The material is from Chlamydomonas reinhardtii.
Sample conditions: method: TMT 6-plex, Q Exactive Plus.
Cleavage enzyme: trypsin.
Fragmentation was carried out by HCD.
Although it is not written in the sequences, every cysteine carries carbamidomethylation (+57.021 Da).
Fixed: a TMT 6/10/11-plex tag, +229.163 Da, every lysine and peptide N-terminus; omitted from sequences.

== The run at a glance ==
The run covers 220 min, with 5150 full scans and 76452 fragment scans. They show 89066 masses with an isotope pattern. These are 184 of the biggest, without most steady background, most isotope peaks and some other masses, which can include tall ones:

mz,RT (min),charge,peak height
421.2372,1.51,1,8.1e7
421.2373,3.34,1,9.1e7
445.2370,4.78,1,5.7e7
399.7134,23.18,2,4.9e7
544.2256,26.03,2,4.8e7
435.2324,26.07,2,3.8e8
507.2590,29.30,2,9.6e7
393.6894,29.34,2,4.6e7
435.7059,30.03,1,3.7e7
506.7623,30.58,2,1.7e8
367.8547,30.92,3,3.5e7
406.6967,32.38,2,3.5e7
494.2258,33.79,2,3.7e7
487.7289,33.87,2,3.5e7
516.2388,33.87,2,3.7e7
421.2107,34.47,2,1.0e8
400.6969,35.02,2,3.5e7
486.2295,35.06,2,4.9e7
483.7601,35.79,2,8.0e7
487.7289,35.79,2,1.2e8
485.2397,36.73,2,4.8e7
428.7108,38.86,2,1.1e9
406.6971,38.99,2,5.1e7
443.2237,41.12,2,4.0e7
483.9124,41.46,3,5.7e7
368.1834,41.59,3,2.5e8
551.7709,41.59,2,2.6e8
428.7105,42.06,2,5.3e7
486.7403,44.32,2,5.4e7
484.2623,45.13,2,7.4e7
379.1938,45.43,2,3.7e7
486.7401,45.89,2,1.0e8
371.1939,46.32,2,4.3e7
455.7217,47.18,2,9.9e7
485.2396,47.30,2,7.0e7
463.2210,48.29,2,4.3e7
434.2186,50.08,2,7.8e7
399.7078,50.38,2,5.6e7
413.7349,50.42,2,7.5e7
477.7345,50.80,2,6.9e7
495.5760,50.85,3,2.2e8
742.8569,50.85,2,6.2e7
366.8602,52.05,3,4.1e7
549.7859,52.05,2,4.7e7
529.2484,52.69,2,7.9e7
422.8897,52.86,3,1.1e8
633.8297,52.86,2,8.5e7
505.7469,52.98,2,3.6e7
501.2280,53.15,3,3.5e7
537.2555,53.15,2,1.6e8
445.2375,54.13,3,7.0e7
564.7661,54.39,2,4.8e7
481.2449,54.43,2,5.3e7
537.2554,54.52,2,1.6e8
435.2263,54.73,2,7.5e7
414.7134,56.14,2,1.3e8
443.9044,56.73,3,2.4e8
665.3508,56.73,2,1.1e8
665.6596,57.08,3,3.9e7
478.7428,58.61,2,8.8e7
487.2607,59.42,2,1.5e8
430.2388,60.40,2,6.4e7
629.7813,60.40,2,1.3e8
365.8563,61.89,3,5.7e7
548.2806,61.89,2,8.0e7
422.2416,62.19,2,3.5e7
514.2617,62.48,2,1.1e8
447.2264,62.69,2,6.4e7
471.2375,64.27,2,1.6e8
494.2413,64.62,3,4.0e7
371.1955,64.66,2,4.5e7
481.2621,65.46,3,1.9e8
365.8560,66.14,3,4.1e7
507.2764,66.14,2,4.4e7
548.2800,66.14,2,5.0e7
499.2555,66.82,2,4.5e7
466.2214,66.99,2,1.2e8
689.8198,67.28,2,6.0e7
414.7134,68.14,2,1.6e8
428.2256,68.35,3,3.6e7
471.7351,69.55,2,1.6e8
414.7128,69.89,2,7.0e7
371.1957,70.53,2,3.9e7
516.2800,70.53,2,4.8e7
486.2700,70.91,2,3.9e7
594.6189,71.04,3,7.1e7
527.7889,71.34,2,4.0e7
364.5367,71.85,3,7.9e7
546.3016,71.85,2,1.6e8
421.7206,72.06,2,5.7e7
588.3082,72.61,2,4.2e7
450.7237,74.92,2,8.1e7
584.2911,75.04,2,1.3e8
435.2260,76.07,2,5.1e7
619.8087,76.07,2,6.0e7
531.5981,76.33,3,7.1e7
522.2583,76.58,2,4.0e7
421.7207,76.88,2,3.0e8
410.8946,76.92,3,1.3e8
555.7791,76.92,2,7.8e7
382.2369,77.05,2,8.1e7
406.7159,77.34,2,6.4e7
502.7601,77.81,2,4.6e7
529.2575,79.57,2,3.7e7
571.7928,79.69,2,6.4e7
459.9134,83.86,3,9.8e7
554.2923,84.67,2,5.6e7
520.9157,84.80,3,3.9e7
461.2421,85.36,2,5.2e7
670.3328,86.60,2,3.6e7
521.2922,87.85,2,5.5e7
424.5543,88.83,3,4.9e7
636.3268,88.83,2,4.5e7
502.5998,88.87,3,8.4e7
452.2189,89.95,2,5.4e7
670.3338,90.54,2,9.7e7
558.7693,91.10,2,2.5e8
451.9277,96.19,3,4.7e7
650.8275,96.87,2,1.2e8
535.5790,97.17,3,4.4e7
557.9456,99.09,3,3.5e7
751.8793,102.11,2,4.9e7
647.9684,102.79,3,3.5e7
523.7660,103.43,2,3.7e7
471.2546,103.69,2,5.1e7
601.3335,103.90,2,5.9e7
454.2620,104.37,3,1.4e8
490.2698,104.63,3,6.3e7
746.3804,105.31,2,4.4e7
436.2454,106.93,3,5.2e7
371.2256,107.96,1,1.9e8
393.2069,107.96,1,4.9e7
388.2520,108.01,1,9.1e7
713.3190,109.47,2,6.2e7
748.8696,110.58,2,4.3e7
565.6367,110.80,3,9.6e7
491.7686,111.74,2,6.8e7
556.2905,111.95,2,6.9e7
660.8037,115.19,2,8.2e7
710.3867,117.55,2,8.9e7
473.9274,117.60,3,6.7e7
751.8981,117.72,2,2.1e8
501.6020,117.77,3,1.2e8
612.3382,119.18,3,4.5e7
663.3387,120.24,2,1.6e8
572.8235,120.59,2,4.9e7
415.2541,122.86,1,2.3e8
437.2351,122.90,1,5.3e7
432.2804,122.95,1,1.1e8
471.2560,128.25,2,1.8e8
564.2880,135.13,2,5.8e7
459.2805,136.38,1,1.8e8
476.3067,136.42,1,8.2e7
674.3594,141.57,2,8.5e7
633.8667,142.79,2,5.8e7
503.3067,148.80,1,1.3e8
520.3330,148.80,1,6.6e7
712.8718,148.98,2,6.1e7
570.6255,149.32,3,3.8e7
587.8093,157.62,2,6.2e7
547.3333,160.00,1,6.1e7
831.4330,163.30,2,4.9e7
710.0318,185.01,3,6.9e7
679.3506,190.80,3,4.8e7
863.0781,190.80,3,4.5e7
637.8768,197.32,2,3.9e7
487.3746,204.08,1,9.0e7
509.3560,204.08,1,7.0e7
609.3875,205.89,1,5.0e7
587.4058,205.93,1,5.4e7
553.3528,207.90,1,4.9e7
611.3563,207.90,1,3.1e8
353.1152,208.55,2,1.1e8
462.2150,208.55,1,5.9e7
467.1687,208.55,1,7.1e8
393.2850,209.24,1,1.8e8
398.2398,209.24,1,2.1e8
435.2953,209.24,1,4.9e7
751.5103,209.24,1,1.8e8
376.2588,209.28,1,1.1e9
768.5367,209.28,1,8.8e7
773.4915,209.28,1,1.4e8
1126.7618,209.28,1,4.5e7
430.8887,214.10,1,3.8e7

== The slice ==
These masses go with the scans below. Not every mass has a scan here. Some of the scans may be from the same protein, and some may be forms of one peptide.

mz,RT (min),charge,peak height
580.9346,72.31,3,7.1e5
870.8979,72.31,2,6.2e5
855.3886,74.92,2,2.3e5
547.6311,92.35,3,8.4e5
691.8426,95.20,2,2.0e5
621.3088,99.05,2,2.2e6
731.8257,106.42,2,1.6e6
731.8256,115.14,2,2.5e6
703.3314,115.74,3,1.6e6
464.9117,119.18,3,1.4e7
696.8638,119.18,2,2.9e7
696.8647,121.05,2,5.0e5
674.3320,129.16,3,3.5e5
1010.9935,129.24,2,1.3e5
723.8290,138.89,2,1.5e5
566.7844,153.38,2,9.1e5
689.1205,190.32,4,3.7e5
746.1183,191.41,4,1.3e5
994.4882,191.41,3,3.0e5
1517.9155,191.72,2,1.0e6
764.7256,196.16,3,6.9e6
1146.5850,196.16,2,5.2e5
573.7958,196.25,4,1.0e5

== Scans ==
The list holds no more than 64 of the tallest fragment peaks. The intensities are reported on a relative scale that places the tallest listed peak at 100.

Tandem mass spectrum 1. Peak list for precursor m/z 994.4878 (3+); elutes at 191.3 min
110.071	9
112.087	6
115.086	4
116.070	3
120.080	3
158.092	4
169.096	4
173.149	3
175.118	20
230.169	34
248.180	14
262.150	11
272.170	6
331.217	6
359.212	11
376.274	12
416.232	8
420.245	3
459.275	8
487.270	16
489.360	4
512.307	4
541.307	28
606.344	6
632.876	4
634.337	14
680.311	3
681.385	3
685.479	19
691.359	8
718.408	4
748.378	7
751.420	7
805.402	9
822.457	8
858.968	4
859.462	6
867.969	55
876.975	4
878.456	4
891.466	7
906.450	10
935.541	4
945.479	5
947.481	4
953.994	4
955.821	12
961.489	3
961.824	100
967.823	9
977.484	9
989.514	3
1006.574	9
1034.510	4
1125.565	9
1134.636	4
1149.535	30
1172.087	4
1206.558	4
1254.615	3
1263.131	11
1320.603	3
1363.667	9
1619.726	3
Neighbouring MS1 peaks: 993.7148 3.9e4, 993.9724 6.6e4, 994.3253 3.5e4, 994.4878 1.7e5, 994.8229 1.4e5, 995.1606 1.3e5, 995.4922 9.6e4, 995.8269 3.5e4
Assigned peaks: 112.087 (imm(R-NH3)) | 120.080 (imm(F)) | 158.092 (y1-NH3) | 175.118 (y1) | 230.169 (intact tag) | 262.150 (y2) | 331.217 (a1) | 359.212 (b1) | 416.232 (b2) | 420.245 (y8-H3PO4 2+) | 459.275 (a3) | 487.270 (b3) | 512.307 (y10-H3PO4 2+) | 541.307 (y5-H3PO4) | 606.344 (a4) | 632.876 (y12-H3PO4 2+) | 634.337 (b4) | 691.359 (b5) | 718.408 (y14-H3PO4 2+) | 748.378 (b6) | 805.402 (b7) | 867.969 (y19-H3PO4 2+) | 878.456 (a8) | 906.450 (b8) | 953.994 (y21-H3PO4 2+) | 961.824 (prec-H3PO4 3+) | 977.484 (b9) | 989.514 (y22-H3PO4 2+) | 1034.510 (b10) | 1125.565 (y26-H3PO4 2+) | 1149.535 (b11) | 1172.087 (b25 2+) | 1206.558 (b12) | 1263.131 (y29-H3PO4 2+) | 1320.603 (b14) | 1619.726 (b18)
Candidate sequences:
1. EGAFGGGTAGDGGGGAGNLQALAARPLS(ph)SR - very likely, 85%
2. EGAFGGGTAGDGGGGAGNLQALAARPLSS(ph)R - long shot, 15%
Localization is not certain.
Source protein: Uncharacterized protein (CHLRE_01g020650v5, A0A2K3E639)

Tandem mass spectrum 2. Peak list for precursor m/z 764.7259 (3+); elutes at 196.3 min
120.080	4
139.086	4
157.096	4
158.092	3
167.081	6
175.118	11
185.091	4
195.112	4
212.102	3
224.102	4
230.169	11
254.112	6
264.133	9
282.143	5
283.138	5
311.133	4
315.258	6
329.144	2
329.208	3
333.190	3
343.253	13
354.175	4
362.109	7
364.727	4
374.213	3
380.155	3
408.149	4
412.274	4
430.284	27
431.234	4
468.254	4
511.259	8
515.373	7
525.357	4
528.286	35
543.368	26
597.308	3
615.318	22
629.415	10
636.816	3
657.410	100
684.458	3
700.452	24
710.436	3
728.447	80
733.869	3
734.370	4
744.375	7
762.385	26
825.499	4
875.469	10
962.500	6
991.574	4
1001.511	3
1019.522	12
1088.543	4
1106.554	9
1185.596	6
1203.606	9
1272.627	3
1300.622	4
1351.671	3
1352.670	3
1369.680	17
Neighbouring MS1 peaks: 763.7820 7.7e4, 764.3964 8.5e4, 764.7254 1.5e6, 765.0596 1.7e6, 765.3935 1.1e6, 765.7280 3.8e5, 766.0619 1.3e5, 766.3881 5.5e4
Assigned peaks: 120.080 (imm(F)) | 157.096 (internal-PS-CO) | 158.092 (y1-NH3) | 167.081 (internal-PS-H2O) | 175.118 (y1) | 185.091 (internal-PS) | 195.112 (internal-PP) | 212.102 (internal-PGG) | 230.169 (intact tag) | 283.138 (internal-NAP) | 315.258 (a1) | 329.144 (internal-PSGS) | 343.253 (b1) | 354.175 (internal-PGGAA) | 362.109 (internal-PPS(ph)) | 374.213 (y4) | 412.274 (b2-H2O) | 430.284 (b2) | 431.234 (y5) | 511.259 (y6-NH3) | 515.373 (a3) | 525.357 (b3-H2O) | 528.286 (y6) | 543.368 (b3) | 597.308 (y7-H2O) | 615.318 (y7) | 629.415 (a4) | 636.816 (y14-H3PO4 2+) | 657.410 (b4) | 700.452 (a5) | 710.436 (b5-H2O) | 728.447 (b5) | 733.869 (y16-H3PO4 2+) | 734.370 (y16-H3PO4 2+ isotope) | 744.375 (y8-H2O) | 762.385 (y8) | 825.499 (b6) | 875.469 (y9) | 962.500 (y10) | 991.574 (b8-H3PO4) | 1001.511 (y11-H2O) | 1019.522 (y11) | 1088.543 (y12-H2O) | 1106.554 (y12) | 1185.596 (y13-H2O) | 1203.606 (y13) | 1272.627 (y14-H3PO4) | 1369.680 (y15-H3PO4)
Candidate sequences:
1. LSINAPPS(ph)PSGSLFSPGGAAR - near certain, 99%
Source protein: Flagellar associated protein (CHLRE_05g245701v5, A0A2K3DS96)

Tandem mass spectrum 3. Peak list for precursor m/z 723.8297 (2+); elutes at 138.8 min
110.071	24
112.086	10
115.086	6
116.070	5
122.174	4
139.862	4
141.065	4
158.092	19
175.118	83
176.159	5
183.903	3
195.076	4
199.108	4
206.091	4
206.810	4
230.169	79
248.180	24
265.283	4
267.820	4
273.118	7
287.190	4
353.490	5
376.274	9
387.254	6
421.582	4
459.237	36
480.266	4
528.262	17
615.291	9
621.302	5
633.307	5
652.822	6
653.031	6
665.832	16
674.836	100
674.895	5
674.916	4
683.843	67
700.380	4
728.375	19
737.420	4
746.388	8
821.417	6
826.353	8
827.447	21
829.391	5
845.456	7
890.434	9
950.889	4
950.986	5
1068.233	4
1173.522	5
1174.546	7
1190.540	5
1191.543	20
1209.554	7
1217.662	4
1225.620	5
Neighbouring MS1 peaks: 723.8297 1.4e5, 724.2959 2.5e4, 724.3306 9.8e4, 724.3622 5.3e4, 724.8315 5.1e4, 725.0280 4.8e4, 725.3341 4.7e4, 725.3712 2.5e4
Assigned peaks: 112.086 (imm(R-NH3)) | 158.092 (y1-NH3) | 175.118 (y1) | 230.169 (intact tag) | 273.118 (y2-NH3) | 287.190 (b1) | 459.237 (b3) | 528.262 (b4-H3PO4) | 615.291 (b5-H3PO4) | 621.302 (y5) | 674.836 (prec-H3PO4 2+) | 728.375 (b6-H3PO4) | 821.417 (y7) | 826.353 (b6) | 827.447 (b7-H3PO4) | 890.434 (y8-H3PO4) | 1174.546 (b10-H3PO4)
Candidate sequences:
1. GGDS(ph)SLVMTDR - near certain, 98%
Source protein: Flagellar associated protein (CHLRE_05g245701v5, A0A2K3DS96)

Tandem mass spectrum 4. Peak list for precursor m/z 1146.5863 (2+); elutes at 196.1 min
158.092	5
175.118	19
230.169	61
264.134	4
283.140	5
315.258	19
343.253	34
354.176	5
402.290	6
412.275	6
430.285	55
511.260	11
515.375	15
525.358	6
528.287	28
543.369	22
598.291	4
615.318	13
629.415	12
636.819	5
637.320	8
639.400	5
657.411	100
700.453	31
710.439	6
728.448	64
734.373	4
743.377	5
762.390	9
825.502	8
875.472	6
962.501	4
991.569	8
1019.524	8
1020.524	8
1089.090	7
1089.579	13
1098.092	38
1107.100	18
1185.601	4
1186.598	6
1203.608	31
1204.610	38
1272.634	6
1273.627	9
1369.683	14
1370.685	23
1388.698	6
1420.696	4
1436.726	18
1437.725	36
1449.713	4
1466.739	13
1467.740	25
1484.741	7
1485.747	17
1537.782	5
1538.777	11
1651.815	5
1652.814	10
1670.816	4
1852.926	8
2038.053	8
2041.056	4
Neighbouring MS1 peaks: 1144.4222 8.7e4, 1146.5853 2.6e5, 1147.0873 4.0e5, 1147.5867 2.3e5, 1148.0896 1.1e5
The same neutral mass as scan 2, at another charge and at about the same time. Shared peaks include scan 2's y1, y6, y7, y8, y9, y10, y11 and y13.
Assigned peaks: 158.092 (y1-NH3) | 175.118 (y1) | 230.169 (intact tag) | 283.140 (internal-NAP) | 315.258 (a1) | 343.253 (b1) | 354.176 (internal-PGGAA) | 402.290 (a2) | 412.275 (b2-H2O) | 430.285 (b2) | 511.260 (y6-NH3) | 515.375 (a3) | 525.358 (b3-H2O) | 528.287 (y6) | 543.369 (b3) | 598.291 (y7-NH3) | 615.318 (y7) | 629.415 (a4) | 636.819 (y14-H3PO4 2+) | 637.320 (y14-H3PO4 2+ isotope) | 639.400 (b4-H2O) | 657.411 (b4) | 700.453 (a5) | 710.439 (b5-H2O) | 728.448 (b5) | 762.390 (y8) | 825.502 (b6) | 875.472 (y9) | 962.501 (y10) | 991.569 (b8-H3PO4) | 1019.524 (y11) | 1020.524 (y11 isotope) | 1185.601 (y13-H2O) | 1186.598 (b9) | 1203.608 (y13) | 1204.610 (y13 isotope) | 1272.634 (y14-H3PO4) | 1273.627 (b10) | 1369.683 (y15-H3PO4) | 1370.685 (y15-H3PO4 isotope) | 1466.739 (y16-H3PO4) | 1537.782 (y17-H3PO4) | 1651.815 (y18-H3PO4)
Candidate sequences:
1. LSINAPPS(ph)PSGSLFSPGGAAR - near certain, 99%
Source protein: Flagellar associated protein (CHLRE_05g245701v5, A0A2K3DS96)

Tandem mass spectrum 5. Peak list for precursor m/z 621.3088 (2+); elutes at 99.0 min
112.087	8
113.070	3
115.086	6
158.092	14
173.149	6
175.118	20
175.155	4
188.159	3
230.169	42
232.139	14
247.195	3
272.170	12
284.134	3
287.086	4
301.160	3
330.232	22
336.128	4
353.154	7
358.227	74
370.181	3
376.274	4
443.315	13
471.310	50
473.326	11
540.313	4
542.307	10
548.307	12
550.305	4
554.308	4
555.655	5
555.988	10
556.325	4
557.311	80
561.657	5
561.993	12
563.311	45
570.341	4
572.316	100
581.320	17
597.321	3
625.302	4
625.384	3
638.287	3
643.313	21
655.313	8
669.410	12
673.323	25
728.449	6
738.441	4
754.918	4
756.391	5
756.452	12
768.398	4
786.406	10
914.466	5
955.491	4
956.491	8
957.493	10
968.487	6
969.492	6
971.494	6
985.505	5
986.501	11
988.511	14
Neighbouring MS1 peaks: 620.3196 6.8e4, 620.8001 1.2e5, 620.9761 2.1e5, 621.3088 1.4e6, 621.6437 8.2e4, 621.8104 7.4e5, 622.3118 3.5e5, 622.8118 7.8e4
Assigned peaks: 112.087 (imm(R-NH3)) | 158.092 (y1-NH3) | 175.118 (y1) | 230.169 (intact tag) | 232.139 (y2) | 301.160 (y3-H3PO4) | 330.232 (a1) | 358.227 (b1) | 443.315 (a2) | 471.310 (b2) | 572.316 (prec-H3PO4 2+) | 669.410 (b4) | 673.323 (y7-H3PO4) | 786.406 (y8-H3PO4)
Candidate sequences:
1. QLPTSSS(ph)GR - likely, 80%
2. QLPTSS(ph)SGR - long shot, 15%
Localization is not certain.
Source protein: Uncharacterized protein (CHLRE_01g020650v5, A0A2K3E639)

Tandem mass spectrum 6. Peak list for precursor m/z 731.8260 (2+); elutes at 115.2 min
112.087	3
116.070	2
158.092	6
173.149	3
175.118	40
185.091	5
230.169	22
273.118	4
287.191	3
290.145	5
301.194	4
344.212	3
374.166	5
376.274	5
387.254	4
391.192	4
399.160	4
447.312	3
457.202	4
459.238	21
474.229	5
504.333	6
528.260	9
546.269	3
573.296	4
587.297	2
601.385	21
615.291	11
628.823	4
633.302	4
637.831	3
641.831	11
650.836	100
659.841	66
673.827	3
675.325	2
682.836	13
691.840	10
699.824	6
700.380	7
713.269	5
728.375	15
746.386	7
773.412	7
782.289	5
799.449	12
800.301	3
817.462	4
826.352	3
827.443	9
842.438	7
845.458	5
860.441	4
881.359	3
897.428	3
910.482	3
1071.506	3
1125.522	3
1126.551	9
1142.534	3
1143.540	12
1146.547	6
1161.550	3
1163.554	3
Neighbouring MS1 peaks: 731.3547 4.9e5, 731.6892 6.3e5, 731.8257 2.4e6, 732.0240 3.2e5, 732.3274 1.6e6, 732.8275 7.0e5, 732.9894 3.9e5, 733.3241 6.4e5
Against scan 3, this peptide measures about 15.99 Da heavier. Shared peaks include that scan's b1, b3, b6 and y1.
Assigned peaks: 112.087 (imm(R-NH3)) | 158.092 (y1-NH3) | 175.118 (y1) | 230.169 (intact tag) | 273.118 (y2-NH3) | 287.191 (b1) | 290.145 (y2) | 344.212 (b2) | 374.166 (y3-NH3) | 391.192 (y3) | 459.238 (b3) | 474.229 (y4-CH4SO) | 528.260 (b4-H2O) | 546.269 (b4) | 573.296 (y5-CH4SO) | 615.291 (b5-H3PO4) | 682.836 (prec-H3PO4 2+) | 699.824 (prec-CH4SO 2+) | 713.269 (b5) | 728.375 (b6-H3PO4) | 826.352 (b6) | 827.443 (b7-H3PO4)
Candidate sequences:
1. GGDSS(ph)LVM(ox)TDR - likely, 80%
2. GGDS(ph)SLVM(ox)TDR - long shot, 15%
Localization is not certain.
Source protein: Flagellar associated protein (CHLRE_05g245701v5, A0A2K3DS96)

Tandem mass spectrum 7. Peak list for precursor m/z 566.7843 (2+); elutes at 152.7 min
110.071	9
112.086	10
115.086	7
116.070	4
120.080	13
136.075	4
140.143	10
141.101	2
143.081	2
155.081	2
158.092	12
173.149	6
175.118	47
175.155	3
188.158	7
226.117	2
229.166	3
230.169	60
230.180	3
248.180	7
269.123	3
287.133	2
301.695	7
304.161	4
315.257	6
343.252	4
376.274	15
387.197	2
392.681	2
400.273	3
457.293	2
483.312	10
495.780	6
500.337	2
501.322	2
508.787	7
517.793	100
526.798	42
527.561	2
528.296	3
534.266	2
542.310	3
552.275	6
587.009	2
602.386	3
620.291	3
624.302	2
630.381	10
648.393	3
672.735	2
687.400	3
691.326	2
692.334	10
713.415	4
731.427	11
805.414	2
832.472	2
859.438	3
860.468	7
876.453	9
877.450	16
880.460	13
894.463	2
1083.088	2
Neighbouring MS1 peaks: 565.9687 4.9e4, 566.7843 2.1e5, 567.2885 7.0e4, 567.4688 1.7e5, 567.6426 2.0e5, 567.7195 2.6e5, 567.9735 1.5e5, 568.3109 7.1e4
Assigned peaks: 112.086 (imm(R-NH3)) | 120.080 (imm(F)) | 158.092 (y1-NH3) | 175.118 (y1) | 230.169 (intact tag) | 287.133 (y2-NH3) | 304.161 (y2) | 315.257 (a1) | 343.252 (b1) | 387.197 (y3-H3PO4) | 400.273 (b2) | 483.312 (b3-H2O) | 501.322 (b3) | 517.793 (prec-H3PO4 2+) | 534.266 (y4-H3PO4) | 630.381 (b4-H2O) | 648.393 (b4) | 692.334 (y6-H3PO4) | 731.427 (b5-H3PO4) | 860.468 (b6-H3PO4)
Candidate sequences:
1. LGTFT(ph)ER - toss-up, 60%
2. LGT(ph)FTER - toss-up, 40%
Localization is not certain.
Source protein: Flagellar associated protein (CHLRE_05g245701v5, A0A2K3DS96)

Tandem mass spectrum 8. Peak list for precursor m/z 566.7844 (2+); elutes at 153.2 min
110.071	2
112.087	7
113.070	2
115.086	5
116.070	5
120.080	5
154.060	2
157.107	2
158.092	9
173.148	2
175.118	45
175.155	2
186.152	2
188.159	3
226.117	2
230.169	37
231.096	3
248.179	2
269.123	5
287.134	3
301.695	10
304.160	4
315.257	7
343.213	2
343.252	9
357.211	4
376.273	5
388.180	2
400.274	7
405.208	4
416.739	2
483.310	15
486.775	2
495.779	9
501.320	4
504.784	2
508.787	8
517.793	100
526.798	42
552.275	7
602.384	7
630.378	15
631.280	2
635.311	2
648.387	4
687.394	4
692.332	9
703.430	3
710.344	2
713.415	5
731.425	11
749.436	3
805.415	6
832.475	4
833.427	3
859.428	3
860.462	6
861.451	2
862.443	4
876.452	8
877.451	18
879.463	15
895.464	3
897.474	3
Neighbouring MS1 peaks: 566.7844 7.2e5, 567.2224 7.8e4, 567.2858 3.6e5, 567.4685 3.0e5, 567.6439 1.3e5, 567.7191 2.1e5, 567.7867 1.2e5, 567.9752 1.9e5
Assigned peaks: 112.087 (imm(R-NH3)) | 120.080 (imm(F)) | 157.107 (y1-H2O) | 158.092 (y1-NH3) | 175.118 (y1) | 230.169 (intact tag) | 231.096 (internal-TE) | 287.134 (y2-NH3) | 304.160 (y2) | 315.257 (a1) | 343.252 (b1) | 388.180 (y3-NH3) | 400.274 (b2) | 405.208 (y3) | 483.310 (b3-H3PO4) | 517.793 (prec-H3PO4 2+) | 552.275 (y4) | 630.378 (b4-H3PO4) | 635.311 (y5-H3PO4) | 692.332 (y6-H3PO4) | 710.344 (b4-H2O) | 731.425 (b5-H3PO4) | 860.462 (b6-H3PO4)
Candidate sequences:
1. LGT(ph)FTER - near certain, 99%
Source protein: Flagellar associated protein (CHLRE_05g245701v5, A0A2K3DS96)

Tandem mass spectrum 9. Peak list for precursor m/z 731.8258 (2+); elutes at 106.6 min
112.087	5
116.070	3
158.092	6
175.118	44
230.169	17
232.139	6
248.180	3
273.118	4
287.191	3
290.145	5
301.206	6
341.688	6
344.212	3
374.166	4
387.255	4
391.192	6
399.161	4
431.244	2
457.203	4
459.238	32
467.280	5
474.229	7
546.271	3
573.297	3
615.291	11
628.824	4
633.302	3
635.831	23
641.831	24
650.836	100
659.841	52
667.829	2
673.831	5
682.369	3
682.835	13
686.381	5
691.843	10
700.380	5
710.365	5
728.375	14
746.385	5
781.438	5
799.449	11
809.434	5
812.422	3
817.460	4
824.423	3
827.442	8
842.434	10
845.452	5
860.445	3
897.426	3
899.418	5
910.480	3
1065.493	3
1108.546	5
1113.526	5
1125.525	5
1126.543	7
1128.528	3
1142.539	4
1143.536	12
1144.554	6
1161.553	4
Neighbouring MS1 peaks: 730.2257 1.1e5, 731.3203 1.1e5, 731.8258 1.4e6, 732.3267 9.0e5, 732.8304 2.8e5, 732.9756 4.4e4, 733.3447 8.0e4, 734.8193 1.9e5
Relative to scan 3, the neutral mass is about 15.99 Da heavier. Shared peaks include that scan's b1, b3 and y1.
Assigned peaks: 112.087 (imm(R-NH3)) | 158.092 (y1-NH3) | 175.118 (y1) | 230.169 (intact tag) | 273.118 (y2-NH3) | 287.191 (b1) | 290.145 (y2) | 344.212 (b2) | 374.166 (y3-NH3) | 391.192 (y3) | 431.244 (a3) | 459.238 (b3) | 474.229 (y4-CH4SO) | 546.271 (b4) | 573.297 (y5-CH4SO) | 615.291 (b5-H3PO4) | 682.835 (prec-H3PO4 2+) | 686.381 (y6-CH4SO) | 728.375 (b6-H3PO4) | 827.442 (b7-H3PO4)
Candidate sequences:
1. GGDSS(ph)LVM(ox)TDR - likely, 65%
2. GGDSSLVM(ox)T(ph)DR - long shot, 30%
Localization is not certain.
Source protein: Flagellar associated protein (CHLRE_05g245701v5, A0A2K3DS96)

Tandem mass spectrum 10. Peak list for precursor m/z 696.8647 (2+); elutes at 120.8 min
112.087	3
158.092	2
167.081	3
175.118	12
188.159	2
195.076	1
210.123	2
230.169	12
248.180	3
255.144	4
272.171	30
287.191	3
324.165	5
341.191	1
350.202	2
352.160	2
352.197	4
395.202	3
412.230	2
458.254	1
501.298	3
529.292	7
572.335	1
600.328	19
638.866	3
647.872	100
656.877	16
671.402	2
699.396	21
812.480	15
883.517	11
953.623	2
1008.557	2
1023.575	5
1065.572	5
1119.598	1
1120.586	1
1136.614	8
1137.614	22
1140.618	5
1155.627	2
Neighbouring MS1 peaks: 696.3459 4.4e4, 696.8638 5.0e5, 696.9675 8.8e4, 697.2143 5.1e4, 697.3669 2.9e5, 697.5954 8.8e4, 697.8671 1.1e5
Assigned peaks: 112.087 (imm(R-NH3)) | 158.092 (y1-NH3) | 175.118 (y1) | 230.169 (intact tag) | 255.144 (y2-NH3) | 272.171 (y2) | 287.191 (b1) | 341.191 (y3-H3PO4) | 412.230 (y4-H3PO4) | 458.254 (b4) | 501.298 (a5) | 529.292 (b5) | 572.335 (a6) | 600.328 (b6) | 647.872 (prec-H3PO4 2+) | 671.402 (a7) | 699.396 (b7) | 812.480 (b8) | 883.517 (b9) | 1008.557 (y12-H3PO4) | 1023.575 (b11-H3PO4)
Candidate sequences:
1. GGGGAAVLAAS(ph)PR - near certain, 99%
Source protein: Flagellar associated protein (CHLRE_05g245701v5, A0A2K3DS96)

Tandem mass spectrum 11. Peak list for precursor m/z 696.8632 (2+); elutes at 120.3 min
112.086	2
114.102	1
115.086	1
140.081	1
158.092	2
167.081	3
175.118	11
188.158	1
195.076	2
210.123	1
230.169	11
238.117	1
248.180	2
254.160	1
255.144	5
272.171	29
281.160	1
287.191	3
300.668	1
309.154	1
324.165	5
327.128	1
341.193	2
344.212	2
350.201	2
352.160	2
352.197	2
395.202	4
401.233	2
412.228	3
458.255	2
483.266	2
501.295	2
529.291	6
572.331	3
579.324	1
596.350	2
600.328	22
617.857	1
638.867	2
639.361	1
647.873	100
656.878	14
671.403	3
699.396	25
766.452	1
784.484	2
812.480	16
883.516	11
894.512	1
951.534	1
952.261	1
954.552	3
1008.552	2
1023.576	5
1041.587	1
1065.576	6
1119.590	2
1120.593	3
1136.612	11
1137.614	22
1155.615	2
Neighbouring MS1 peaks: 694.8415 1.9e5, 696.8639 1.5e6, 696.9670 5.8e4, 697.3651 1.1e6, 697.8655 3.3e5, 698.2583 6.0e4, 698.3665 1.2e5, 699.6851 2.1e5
Same precursor as scan 10. The peaks in common include that scan's b4, b5, b6, b7, b8, b9, y1 and y2.
Assigned peaks: 112.086 (imm(R-NH3)) | 158.092 (y1-NH3) | 175.118 (y1) | 230.169 (intact tag) | 254.160 (y2-H2O) | 255.144 (y2-NH3) | 272.171 (y2) | 287.191 (b1) | 341.193 (y3-H3PO4) | 344.212 (b2) | 401.233 (b3) | 412.228 (y4-H3PO4) | 458.255 (b4) | 483.266 (y5-H3PO4) | 501.295 (a5) | 529.291 (b5) | 572.331 (a6) | 596.350 (y6-H3PO4) | 600.328 (b6) | 647.873 (prec-H3PO4 2+) | 671.403 (a7) | 699.396 (b7) | 766.452 (y8-H3PO4) | 784.484 (a8) | 812.480 (b8) | 883.516 (b9) | 894.512 (y10-H3PO4) | 951.534 (y11-H3PO4) | 954.552 (b10) | 1008.552 (y12-H3PO4) | 1023.576 (b11-H3PO4)
Candidate sequences:
1. GGGGAAVLAAS(ph)PR - near certain, 99%
Source protein: Flagellar associated protein (CHLRE_05g245701v5, A0A2K3DS96)

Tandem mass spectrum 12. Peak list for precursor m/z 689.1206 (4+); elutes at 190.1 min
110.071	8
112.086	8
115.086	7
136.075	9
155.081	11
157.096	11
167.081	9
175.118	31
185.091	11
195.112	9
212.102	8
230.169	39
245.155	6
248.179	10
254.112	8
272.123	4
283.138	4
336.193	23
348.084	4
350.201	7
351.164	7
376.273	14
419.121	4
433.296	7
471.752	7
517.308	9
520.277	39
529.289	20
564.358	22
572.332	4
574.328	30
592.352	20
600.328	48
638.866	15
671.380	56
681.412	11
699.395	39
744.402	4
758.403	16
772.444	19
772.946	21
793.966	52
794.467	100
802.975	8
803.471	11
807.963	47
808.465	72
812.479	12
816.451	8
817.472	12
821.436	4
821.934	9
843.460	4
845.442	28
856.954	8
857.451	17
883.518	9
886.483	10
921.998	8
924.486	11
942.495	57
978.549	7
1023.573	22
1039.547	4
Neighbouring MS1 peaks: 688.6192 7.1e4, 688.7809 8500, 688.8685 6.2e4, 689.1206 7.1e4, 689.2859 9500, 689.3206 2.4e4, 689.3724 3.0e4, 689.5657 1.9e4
Assigned peaks: 112.086 (imm(R-NH3)) | 155.081 (internal-PG) | 157.096 (internal-PS-CO) | 167.081 (internal-PS-H2O) | 175.118 (y1) | 185.091 (internal-PS) | 195.112 (internal-PP) | 212.102 (internal-PGG) | 230.169 (intact tag) | 254.112 (internal-PSS-H2O) | 272.123 (internal-PSS) | 283.138 (internal-PGGA) | 336.193 (y7 2+) | 471.752 (y10 2+) | 517.308 (y5) | 520.277 (y11 2+) | 529.289 (b5) | 572.332 (a6) | 574.328 (y6) | 592.352 (internal-PRLPGA) | 600.328 (b6) | 638.866 (b13-H3PO4 2+) | 671.380 (y7) | 699.395 (b7) | 744.402 (b14 2+) | 772.444 (b16-H3PO4 2+) | 772.946 (b16-H3PO4 2+ isotope) | 794.467 (b8-H2O) | 807.963 (b17-H3PO4 2+) | 808.465 (b17-H3PO4 2+ isotope) | 812.479 (b8) | 821.436 (b16 2+) | 821.934 (b16 2+ isotope) | 845.442 (y9) | 856.954 (b17 2+) | 857.451 (b17 2+ isotope) | 883.518 (b9) | 924.486 (y10-H2O) | 942.495 (y10) | 1023.573 (b11-H3PO4) | 1039.547 (y11)
Candidate sequences:
1. GGGGAAVLAAS(ph)PRLPGAPPSSPGGALTR isolated at M+2 - near certain, 99%
Source protein: Flagellar associated protein (CHLRE_05g245701v5, A0A2K3DS96)

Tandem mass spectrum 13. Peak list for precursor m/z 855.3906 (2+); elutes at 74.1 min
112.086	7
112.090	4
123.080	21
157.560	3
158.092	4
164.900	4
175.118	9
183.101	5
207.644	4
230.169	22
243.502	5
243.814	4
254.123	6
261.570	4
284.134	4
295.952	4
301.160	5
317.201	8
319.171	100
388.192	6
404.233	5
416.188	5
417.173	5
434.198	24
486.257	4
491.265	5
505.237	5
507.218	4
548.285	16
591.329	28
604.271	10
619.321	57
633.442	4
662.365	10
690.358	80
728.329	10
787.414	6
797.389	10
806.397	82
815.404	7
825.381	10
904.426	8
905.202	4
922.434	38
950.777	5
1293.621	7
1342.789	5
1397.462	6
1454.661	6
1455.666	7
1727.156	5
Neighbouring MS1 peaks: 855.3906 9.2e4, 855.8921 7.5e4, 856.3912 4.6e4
Assigned peaks: 112.086 (imm(R-NH3)) | 158.092 (y1-NH3) | 175.118 (y1) | 230.169 (intact tag) | 301.160 (y3-H2O) | 317.201 (b1) | 319.171 (y3) | 404.233 (b2) | 416.188 (y4-H2O) | 417.173 (y4-NH3) | 434.198 (y4) | 491.265 (b3) | 505.237 (y5) | 548.285 (b4) | 591.329 (a5) | 619.321 (b5) | 662.365 (a6) | 690.358 (b6) | 728.329 (y8-H3PO4) | 787.414 (b7) | 806.397 (prec-H3PO4 2+) | 825.381 (y9-H3PO4) | 922.434 (y10-H3PO4) | 1293.621 (b13-H3PO4)
Candidate sequences:
1. SSSGAAPPPGS(ph)AN(deam)GSR - very likely, 90%
Source protein: Uncharacterized protein (CHLRE_01g020650v5, A0A2K3E639)

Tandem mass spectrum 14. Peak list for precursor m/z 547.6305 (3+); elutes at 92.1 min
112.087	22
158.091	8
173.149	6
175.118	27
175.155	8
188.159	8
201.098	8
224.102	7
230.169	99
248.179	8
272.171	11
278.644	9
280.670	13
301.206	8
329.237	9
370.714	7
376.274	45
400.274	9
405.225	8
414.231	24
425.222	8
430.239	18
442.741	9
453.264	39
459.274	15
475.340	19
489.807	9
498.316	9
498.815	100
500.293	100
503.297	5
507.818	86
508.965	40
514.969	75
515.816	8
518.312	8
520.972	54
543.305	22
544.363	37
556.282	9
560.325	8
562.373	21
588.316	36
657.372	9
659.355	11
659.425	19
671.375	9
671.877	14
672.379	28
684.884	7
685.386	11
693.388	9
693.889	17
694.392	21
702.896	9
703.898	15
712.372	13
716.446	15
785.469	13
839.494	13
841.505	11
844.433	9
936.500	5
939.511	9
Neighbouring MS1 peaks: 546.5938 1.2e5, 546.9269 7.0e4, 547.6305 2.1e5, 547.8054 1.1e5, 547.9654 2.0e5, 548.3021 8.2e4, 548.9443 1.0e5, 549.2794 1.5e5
Assigned peaks: 112.087 (imm(R-NH3)) | 230.169 (intact tag) | 280.670 (b3 2+) | 370.714 (b5-H2O 2+) | 376.274 (y1) | 414.231 (b6-H3PO4 2+) | 442.741 (b7-H3PO4 2+) | 475.340 (y2) | 514.969 (prec-H3PO4 3+) | 543.305 (b3-NH3) | 544.363 (y3-H2O) | 562.373 (y3) | 659.425 (y4) | 716.446 (y5) | 785.469 (y6-H3PO4)
Candidate sequences:
1. SSRPTS(ph)GPSVK - toss-up, 55%
2. SSRPT(ph)SGPSVK - toss-up, 45%
Localization is not certain.
Source protein: Uncharacterized protein (CHLRE_01g020650v5, A0A2K3E639)

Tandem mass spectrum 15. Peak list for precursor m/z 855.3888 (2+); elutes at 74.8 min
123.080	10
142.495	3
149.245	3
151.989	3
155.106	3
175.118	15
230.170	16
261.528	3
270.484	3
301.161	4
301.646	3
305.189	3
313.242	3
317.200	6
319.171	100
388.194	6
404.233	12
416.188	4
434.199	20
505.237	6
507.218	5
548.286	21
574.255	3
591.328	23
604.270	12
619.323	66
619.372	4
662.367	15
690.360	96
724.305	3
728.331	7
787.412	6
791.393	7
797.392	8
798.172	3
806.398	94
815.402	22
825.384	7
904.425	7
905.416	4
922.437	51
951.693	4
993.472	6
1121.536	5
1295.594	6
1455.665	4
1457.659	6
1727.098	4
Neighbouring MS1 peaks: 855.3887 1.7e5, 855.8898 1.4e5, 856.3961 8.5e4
The same precursor as scan 13. The peaks in common include that scan's b4, b5, b6, b7, y1, y3, y4 and y5.
Assigned peaks: 175.118 (y1) | 230.170 (intact tag) | 301.161 (y3-H2O) | 317.200 (b1) | 319.171 (y3) | 404.233 (b2) | 416.188 (y4-H2O) | 434.199 (y4) | 505.237 (y5) | 548.286 (b4) | 574.255 (y6-H3PO4) | 591.328 (a5) | 619.323 (b5) | 662.367 (a6) | 690.360 (b6) | 728.331 (y8-H3PO4) | 787.412 (b7) | 806.398 (prec-H3PO4 2+) | 825.384 (y9-H3PO4) | 922.437 (y10-H3PO4) | 993.472 (y11-H3PO4) | 1121.536 (y13-H3PO4) | 1295.594 (y15-H3PO4)
Candidate sequences:
1. SSSGAAPPPGS(ph)AN(deam)GSR - very likely, 90%
Source protein: Uncharacterized protein (CHLRE_01g020650v5, A0A2K3E639)

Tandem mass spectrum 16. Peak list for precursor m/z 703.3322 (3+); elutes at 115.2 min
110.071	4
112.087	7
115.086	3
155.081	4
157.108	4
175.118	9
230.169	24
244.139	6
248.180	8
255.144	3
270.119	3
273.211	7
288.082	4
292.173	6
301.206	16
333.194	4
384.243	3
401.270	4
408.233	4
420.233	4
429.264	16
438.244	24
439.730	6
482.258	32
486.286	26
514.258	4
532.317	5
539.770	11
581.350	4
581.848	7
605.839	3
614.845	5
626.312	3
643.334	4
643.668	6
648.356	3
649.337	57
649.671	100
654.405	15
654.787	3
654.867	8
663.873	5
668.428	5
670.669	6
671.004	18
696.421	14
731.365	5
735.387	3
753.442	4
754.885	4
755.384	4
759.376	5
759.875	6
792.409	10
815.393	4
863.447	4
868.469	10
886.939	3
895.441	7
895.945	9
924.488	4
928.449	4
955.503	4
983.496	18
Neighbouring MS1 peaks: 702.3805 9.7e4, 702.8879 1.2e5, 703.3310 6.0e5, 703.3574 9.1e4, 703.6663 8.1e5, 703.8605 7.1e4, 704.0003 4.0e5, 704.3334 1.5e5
Assigned peaks: 112.087 (imm(R-NH3)) | 157.108 (y1-H2O) | 175.118 (y1) | 230.169 (intact tag) | 244.139 (y2-H3PO4) | 273.211 (a1) | 288.082 (internal-GDD) | 301.206 (b1) | 333.194 (y6-H3PO4 2+) | 401.270 (a2) | 429.264 (b2) | 438.244 (y4-H3PO4) | 486.286 (b3) | 514.258 (y10-H3PO4 2+) | 668.428 (a5) | 670.669 (prec-H3PO4 3+) | 696.421 (b5) | 753.442 (b6) | 868.469 (b7) | 955.503 (a8) | 983.496 (b8)
Candidate sequences:
1. AQGPLGDDM(ox)AGSARPPS(ph)R - near certain, 98%
Source protein: Uncharacterized protein (CHLRE_01g020650v5, A0A2K3E639)

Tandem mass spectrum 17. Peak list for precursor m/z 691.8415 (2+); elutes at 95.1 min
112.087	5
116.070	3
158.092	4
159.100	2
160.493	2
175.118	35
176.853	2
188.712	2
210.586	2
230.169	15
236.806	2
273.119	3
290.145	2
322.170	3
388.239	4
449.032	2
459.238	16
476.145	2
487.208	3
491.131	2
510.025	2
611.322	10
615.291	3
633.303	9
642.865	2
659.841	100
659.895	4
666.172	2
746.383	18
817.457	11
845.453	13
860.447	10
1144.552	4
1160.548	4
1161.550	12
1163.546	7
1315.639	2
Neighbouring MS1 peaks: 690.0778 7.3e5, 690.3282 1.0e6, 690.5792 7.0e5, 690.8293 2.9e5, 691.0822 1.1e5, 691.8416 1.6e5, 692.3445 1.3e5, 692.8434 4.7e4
Assigned peaks: 112.087 (imm(R-NH3)) | 158.092 (y1-NH3) | 175.118 (y1) | 230.169 (intact tag) | 273.119 (y2-NH3) | 290.145 (y2) | 459.238 (b3) | 615.291 (b5-H2O) | 633.303 (b5) | 659.841 (prec-CH4SO 2+) | 746.383 (b6) | 817.457 (a7) | 845.453 (b7) | 860.447 (y8-CH4SO)
Candidate sequences:
1. GGDSSLVM(ox)TDR - near certain, 99%
Source protein: Flagellar associated protein (CHLRE_05g245701v5, A0A2K3DS96)

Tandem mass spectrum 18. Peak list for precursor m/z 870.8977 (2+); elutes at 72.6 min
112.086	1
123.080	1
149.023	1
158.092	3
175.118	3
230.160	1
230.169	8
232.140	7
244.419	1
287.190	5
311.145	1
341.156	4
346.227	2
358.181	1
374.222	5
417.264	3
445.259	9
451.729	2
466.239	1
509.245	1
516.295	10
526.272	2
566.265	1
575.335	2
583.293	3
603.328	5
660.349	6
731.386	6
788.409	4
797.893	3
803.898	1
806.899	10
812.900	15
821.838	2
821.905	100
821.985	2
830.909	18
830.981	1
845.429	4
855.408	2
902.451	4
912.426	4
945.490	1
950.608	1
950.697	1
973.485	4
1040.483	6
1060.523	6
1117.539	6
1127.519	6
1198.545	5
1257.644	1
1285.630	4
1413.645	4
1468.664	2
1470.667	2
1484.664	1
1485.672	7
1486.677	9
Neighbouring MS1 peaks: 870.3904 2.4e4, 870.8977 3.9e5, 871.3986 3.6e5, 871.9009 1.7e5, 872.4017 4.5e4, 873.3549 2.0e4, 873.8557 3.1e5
Assigned peaks: 112.086 (imm(R-NH3)) | 158.092 (y1-NH3) | 175.118 (y1) | 230.169 (intact tag) | 232.140 (y2) | 287.190 (b1) | 346.227 (a2) | 358.181 (y4-H3PO4) | 374.222 (b2) | 417.264 (a3) | 445.259 (b3) | 516.295 (b4) | 526.272 (y6-H3PO4) | 575.335 (a5) | 583.293 (y7-H3PO4) | 603.328 (b5) | 660.349 (b6) | 731.386 (b7) | 788.409 (b8) | 821.905 (prec-H3PO4 2+) | 845.429 (b9) | 855.408 (y11-H3PO4) | 902.451 (b10) | 912.426 (y12-H3PO4) | 945.490 (a11) | 973.485 (b11) | 1040.483 (y14-H3PO4) | 1060.523 (b12) | 1117.539 (b13) | 1127.519 (y15-H3PO4) | 1198.545 (y16-H3PO4) | 1285.630 (b15)
Candidate sequences:
1. GSAASGAGGGASGPAGS(ph)GR - near certain, 99%
Source protein: Uncharacterized protein (CHLRE_01g020650v5, A0A2K3E639)

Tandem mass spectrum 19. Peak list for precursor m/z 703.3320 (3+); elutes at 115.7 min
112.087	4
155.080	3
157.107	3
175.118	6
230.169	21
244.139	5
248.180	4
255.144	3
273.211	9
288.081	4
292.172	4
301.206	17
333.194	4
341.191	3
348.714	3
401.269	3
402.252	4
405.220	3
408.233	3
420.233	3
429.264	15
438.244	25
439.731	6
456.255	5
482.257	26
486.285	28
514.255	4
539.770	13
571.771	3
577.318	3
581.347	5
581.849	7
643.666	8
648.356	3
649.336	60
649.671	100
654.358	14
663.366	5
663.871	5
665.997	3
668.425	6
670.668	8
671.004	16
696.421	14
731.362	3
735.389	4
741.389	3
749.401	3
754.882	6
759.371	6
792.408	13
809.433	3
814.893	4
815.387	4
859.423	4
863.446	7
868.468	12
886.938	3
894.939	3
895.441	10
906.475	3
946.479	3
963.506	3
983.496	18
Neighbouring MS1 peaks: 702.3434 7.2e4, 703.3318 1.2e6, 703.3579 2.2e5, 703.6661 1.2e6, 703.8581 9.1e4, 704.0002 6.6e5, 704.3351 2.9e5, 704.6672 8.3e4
Same precursor as scan 16. Recurring here: that scan's b1, b2, b3, b5, b7, b8 and y1.
Assigned peaks: 112.087 (imm(R-NH3)) | 157.107 (y1-H2O) | 175.118 (y1) | 230.169 (intact tag) | 244.139 (y2-H3PO4) | 273.211 (a1) | 288.081 (internal-GDD) | 301.206 (b1) | 333.194 (y6-H3PO4 2+) | 341.191 (y3-H3PO4) | 401.269 (a2) | 405.220 (y8-H3PO4 2+) | 429.264 (b2) | 438.244 (y4-H3PO4) | 486.285 (b3) | 514.255 (y10-H3PO4 2+) | 571.771 (y11-H3PO4 2+) | 668.425 (a5) | 670.668 (prec-H3PO4 3+) | 671.004 (prec-H3PO4 3+ isotope) | 696.421 (b5) | 809.433 (y8-H3PO4) | 868.468 (b7) | 983.496 (b8)
Candidate sequences:
1. AQGPLGDDM(ox)AGSARPPS(ph)R - very likely, 85%
2. AQGPLGDDM(ox)AGS(ph)ARPPSR - long shot, 10%
Localization is not certain.
Source protein: Uncharacterized protein (CHLRE_01g020650v5, A0A2K3E639)

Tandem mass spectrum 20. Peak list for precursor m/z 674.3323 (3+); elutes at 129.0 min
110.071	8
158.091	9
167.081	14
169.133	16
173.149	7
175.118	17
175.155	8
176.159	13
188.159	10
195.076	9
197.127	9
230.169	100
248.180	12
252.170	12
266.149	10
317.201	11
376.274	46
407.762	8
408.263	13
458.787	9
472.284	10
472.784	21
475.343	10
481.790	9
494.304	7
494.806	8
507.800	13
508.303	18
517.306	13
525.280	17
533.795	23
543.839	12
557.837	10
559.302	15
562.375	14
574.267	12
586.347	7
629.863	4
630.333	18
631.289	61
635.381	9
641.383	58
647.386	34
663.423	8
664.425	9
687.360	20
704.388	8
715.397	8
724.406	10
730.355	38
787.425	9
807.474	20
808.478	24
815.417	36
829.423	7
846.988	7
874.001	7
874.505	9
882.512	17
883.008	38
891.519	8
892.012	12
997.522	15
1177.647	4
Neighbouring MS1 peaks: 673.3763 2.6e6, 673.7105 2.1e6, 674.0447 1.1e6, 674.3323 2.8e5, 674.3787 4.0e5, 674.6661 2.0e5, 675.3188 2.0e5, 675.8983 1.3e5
Assigned peaks: 158.091 (y1-NH3) | 175.118 (y1) | 230.169 (intact tag) | 559.302 (b3) | 574.267 (y8) | 630.333 (b4) | 631.289 (y9) | 687.360 (b5) | 730.355 (y10) | 787.425 (a6) | 815.417 (b6) | 829.423 (y11) | 997.522 (b8-H3PO4)
Candidate sequences:
1. NNTAGQLS(ph)PVVGGGGGGGGR - near certain, 99%
Source protein: Uncharacterized protein (CHLRE_01g020650v5, A0A2K3E639)

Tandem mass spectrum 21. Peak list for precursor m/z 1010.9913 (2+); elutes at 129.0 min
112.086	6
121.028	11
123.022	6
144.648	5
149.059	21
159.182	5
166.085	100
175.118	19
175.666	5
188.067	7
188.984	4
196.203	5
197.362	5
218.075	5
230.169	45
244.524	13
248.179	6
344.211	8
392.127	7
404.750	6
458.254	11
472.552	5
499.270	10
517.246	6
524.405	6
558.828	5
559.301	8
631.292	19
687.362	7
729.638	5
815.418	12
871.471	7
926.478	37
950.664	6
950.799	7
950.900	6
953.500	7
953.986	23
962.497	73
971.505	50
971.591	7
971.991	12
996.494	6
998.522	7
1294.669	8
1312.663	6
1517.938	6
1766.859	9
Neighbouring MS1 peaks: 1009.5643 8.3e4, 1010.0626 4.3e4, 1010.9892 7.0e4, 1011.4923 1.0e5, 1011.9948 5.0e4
The same neutral mass as scan 20, in a different charge state and at about the same time. Shared peaks include scan 20's b3, b5, b6, y1 and y9.
Assigned peaks: 112.086 (imm(R-NH3)) | 175.118 (y1) | 230.169 (intact tag) | 344.211 (b1) | 458.254 (b2) | 517.246 (y7) | 559.301 (b3) | 631.292 (y9) | 687.362 (b5) | 815.418 (b6) | 926.478 (y12)
Candidate sequences:
1. NNTAGQLS(ph)PVVGGGGGGGGR - very likely, 90%
Source protein: Uncharacterized protein (CHLRE_01g020650v5, A0A2K3E639)

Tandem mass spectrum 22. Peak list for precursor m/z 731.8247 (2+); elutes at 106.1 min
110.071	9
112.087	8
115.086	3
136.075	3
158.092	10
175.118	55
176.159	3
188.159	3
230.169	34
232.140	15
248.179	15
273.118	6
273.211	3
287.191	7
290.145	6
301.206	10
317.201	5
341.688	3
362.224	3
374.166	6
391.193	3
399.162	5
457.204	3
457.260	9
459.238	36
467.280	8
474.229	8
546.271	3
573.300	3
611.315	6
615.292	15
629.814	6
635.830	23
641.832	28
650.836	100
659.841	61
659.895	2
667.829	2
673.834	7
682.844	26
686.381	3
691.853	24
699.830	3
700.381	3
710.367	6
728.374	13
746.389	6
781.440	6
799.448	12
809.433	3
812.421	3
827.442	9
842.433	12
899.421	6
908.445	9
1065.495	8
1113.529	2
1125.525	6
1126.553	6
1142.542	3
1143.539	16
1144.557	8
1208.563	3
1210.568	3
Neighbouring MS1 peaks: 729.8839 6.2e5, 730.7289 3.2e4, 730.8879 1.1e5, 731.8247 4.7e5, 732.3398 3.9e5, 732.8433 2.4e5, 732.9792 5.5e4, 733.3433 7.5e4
Against scan 3, this peptide measures about 15.99 Da heavier. The peaks in common include scan 3's b1, b3 and y1.
Assigned peaks: 112.087 (imm(R-NH3)) | 158.092 (y1-NH3) | 175.118 (y1) | 230.169 (intact tag) | 273.118 (y2-NH3) | 287.191 (b1) | 290.145 (y2) | 374.166 (y3-NH3) | 391.193 (y3) | 459.238 (b3) | 474.229 (y4-CH4SO) | 546.271 (b4) | 573.300 (y5-CH4SO) | 615.292 (b5-H3PO4) | 686.381 (y6-CH4SO) | 728.374 (b6-H3PO4) | 827.442 (b7-H3PO4)
Candidate sequences:
1. GGDSS(ph)LVM(ox)TDR - near certain, 98%
Source protein: Flagellar associated protein (CHLRE_05g245701v5, A0A2K3DS96)

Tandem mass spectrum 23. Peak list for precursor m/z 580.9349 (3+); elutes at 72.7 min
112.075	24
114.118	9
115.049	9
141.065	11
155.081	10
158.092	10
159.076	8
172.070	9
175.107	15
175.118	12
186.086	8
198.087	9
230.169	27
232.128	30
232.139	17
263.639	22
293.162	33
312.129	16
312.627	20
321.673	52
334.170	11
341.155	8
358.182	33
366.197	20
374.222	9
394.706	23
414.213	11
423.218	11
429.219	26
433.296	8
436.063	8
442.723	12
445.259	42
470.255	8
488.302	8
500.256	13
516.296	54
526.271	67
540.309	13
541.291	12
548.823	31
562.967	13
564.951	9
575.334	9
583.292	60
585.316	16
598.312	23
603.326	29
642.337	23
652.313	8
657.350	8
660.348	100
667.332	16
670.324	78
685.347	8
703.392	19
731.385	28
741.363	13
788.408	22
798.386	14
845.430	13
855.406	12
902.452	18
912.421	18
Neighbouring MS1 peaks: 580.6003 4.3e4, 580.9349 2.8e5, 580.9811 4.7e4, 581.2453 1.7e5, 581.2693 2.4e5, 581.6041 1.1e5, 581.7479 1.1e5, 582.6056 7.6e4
Same neutral mass as scan 18, in a different charge state and at about the same time. Shared peaks include that scan's b5, b6, b7, b8, b9, b10, y1 and y2.
Assigned peaks: 115.049 (internal-GG) | 141.065 (internal-SA-H2O) | 155.081 (internal-GP) | 158.092 (y1-NH3) | 159.076 (internal-SA) | 172.070 (internal-GGG) | 175.118 (y1) | 186.086 (internal-GAG) | 230.169 (intact tag) | 232.139 (y2) | 263.639 (y6-H3PO4 2+) | 312.627 (y6 2+) | 358.182 (y4-H3PO4) | 374.222 (b2) | 429.219 (y5-H3PO4) | 445.259 (b3) | 488.302 (a4) | 516.296 (b4) | 526.271 (y6-H3PO4) | 575.334 (a5) | 583.292 (y7-H3PO4) | 585.316 (b5-H2O) | 603.326 (b5) | 642.337 (b6-H2O) | 660.348 (b6) | 670.324 (y8-H3PO4) | 703.392 (a7) | 731.385 (b7) | 741.363 (y9-H3PO4) | 788.408 (b8) | 798.386 (y10-H3PO4) | 845.430 (b9) | 855.406 (y11-H3PO4) | 902.452 (b10) | 912.421 (y12-H3PO4)
Candidate sequences:
1. GSAASGAGGGASGPAGS(ph)GR - near certain, 99%
Source protein: Uncharacterized protein (CHLRE_01g020650v5, A0A2K3E639)

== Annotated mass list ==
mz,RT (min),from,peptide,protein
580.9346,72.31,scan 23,GSAASGAGGGASGPAGS(ph)GR,Uncharacterized protein (A0A2K3E639)
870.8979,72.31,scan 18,GSAASGAGGGASGPAGS(ph)GR,Uncharacterized protein (A0A2K3E639)
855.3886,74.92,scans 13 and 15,SSSGAAPPPGS(ph)AN(deam)GSR,Uncharacterized protein (A0A2K3E639)
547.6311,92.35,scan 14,SSRPTS(ph)GPSVK (site uncertain),Uncharacterized protein (A0A2K3E639)
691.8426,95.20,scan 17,GGDSSLVM(ox)TDR,Flagellar associated protein (A0A2K3DS96)
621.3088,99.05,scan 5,QLPTSSS(ph)GR (site uncertain),Uncharacterized protein (A0A2K3E639)
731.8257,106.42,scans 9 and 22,GGDSS(ph)LVM(ox)TDR,Flagellar associated protein (A0A2K3DS96)
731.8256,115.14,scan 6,GGDSS(ph)LVM(ox)TDR (site uncertain),Flagellar associated protein (A0A2K3DS96)
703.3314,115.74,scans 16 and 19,AQGPLGDDM(ox)AGSARPPS(ph)R,Uncharacterized protein (A0A2K3E639)
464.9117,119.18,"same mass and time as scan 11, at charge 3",GGGGAAVLAAS(ph)PR,Flagellar associated protein (A0A2K3DS96)
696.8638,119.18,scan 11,GGGGAAVLAAS(ph)PR,Flagellar associated protein (A0A2K3DS96)
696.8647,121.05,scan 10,GGGGAAVLAAS(ph)PR,Flagellar associated protein (A0A2K3DS96)
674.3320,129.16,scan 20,NNTAGQLS(ph)PVVGGGGGGGGR,Uncharacterized protein (A0A2K3E639)
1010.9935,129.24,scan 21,NNTAGQLS(ph)PVVGGGGGGGGR,Uncharacterized protein (A0A2K3E639)
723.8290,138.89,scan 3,GGDS(ph)SLVMTDR,Flagellar associated protein (A0A2K3DS96)
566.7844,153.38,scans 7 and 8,LGT(ph)FTER,Flagellar associated protein (A0A2K3DS96)
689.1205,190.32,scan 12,GGGGAAVLAAS(ph)PRLPGAPPSSPGGALTR isolated at M+2,Flagellar associated protein (A0A2K3DS96)
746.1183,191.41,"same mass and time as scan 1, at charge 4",EGAFGGGTAGDGGGGAGNLQALAARPLS(ph)SR (site uncertain),Uncharacterized protein (A0A2K3E639)
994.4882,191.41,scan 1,EGAFGGGTAGDGGGGAGNLQALAARPLS(ph)SR (site uncertain),Uncharacterized protein (A0A2K3E639)
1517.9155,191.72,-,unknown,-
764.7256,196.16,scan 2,LSINAPPS(ph)PSGSLFSPGGAAR,Flagellar associated protein (A0A2K3DS96)
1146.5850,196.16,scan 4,LSINAPPS(ph)PSGSLFSPGGAAR,Flagellar associated protein (A0A2K3DS96)
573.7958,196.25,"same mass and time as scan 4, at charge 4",LSINAPPS(ph)PSGSLFSPGGAAR,Flagellar associated protein (A0A2K3DS96)

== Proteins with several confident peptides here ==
- Scans 1, 5, 13, 14, 15, 16, 18, 19, 20, 21 and 23: 7 peptides of Uncharacterized protein (CHLRE_01g020650v5, A0A2K3E639). These scans cover residues 293-308, 575-583, 662-700, 964-993 and 1173-1201 of its 1253 residues.
- Scans 2, 3, 4, 6, 7, 8, 9, 10, 11, 12, 17 and 22: 5 peptides of Flagellar associated protein (CHLRE_05g245701v5, A0A2K3DS96). These scans cover residues 394-400, 429-439 and 490-538 of its 1326 residues.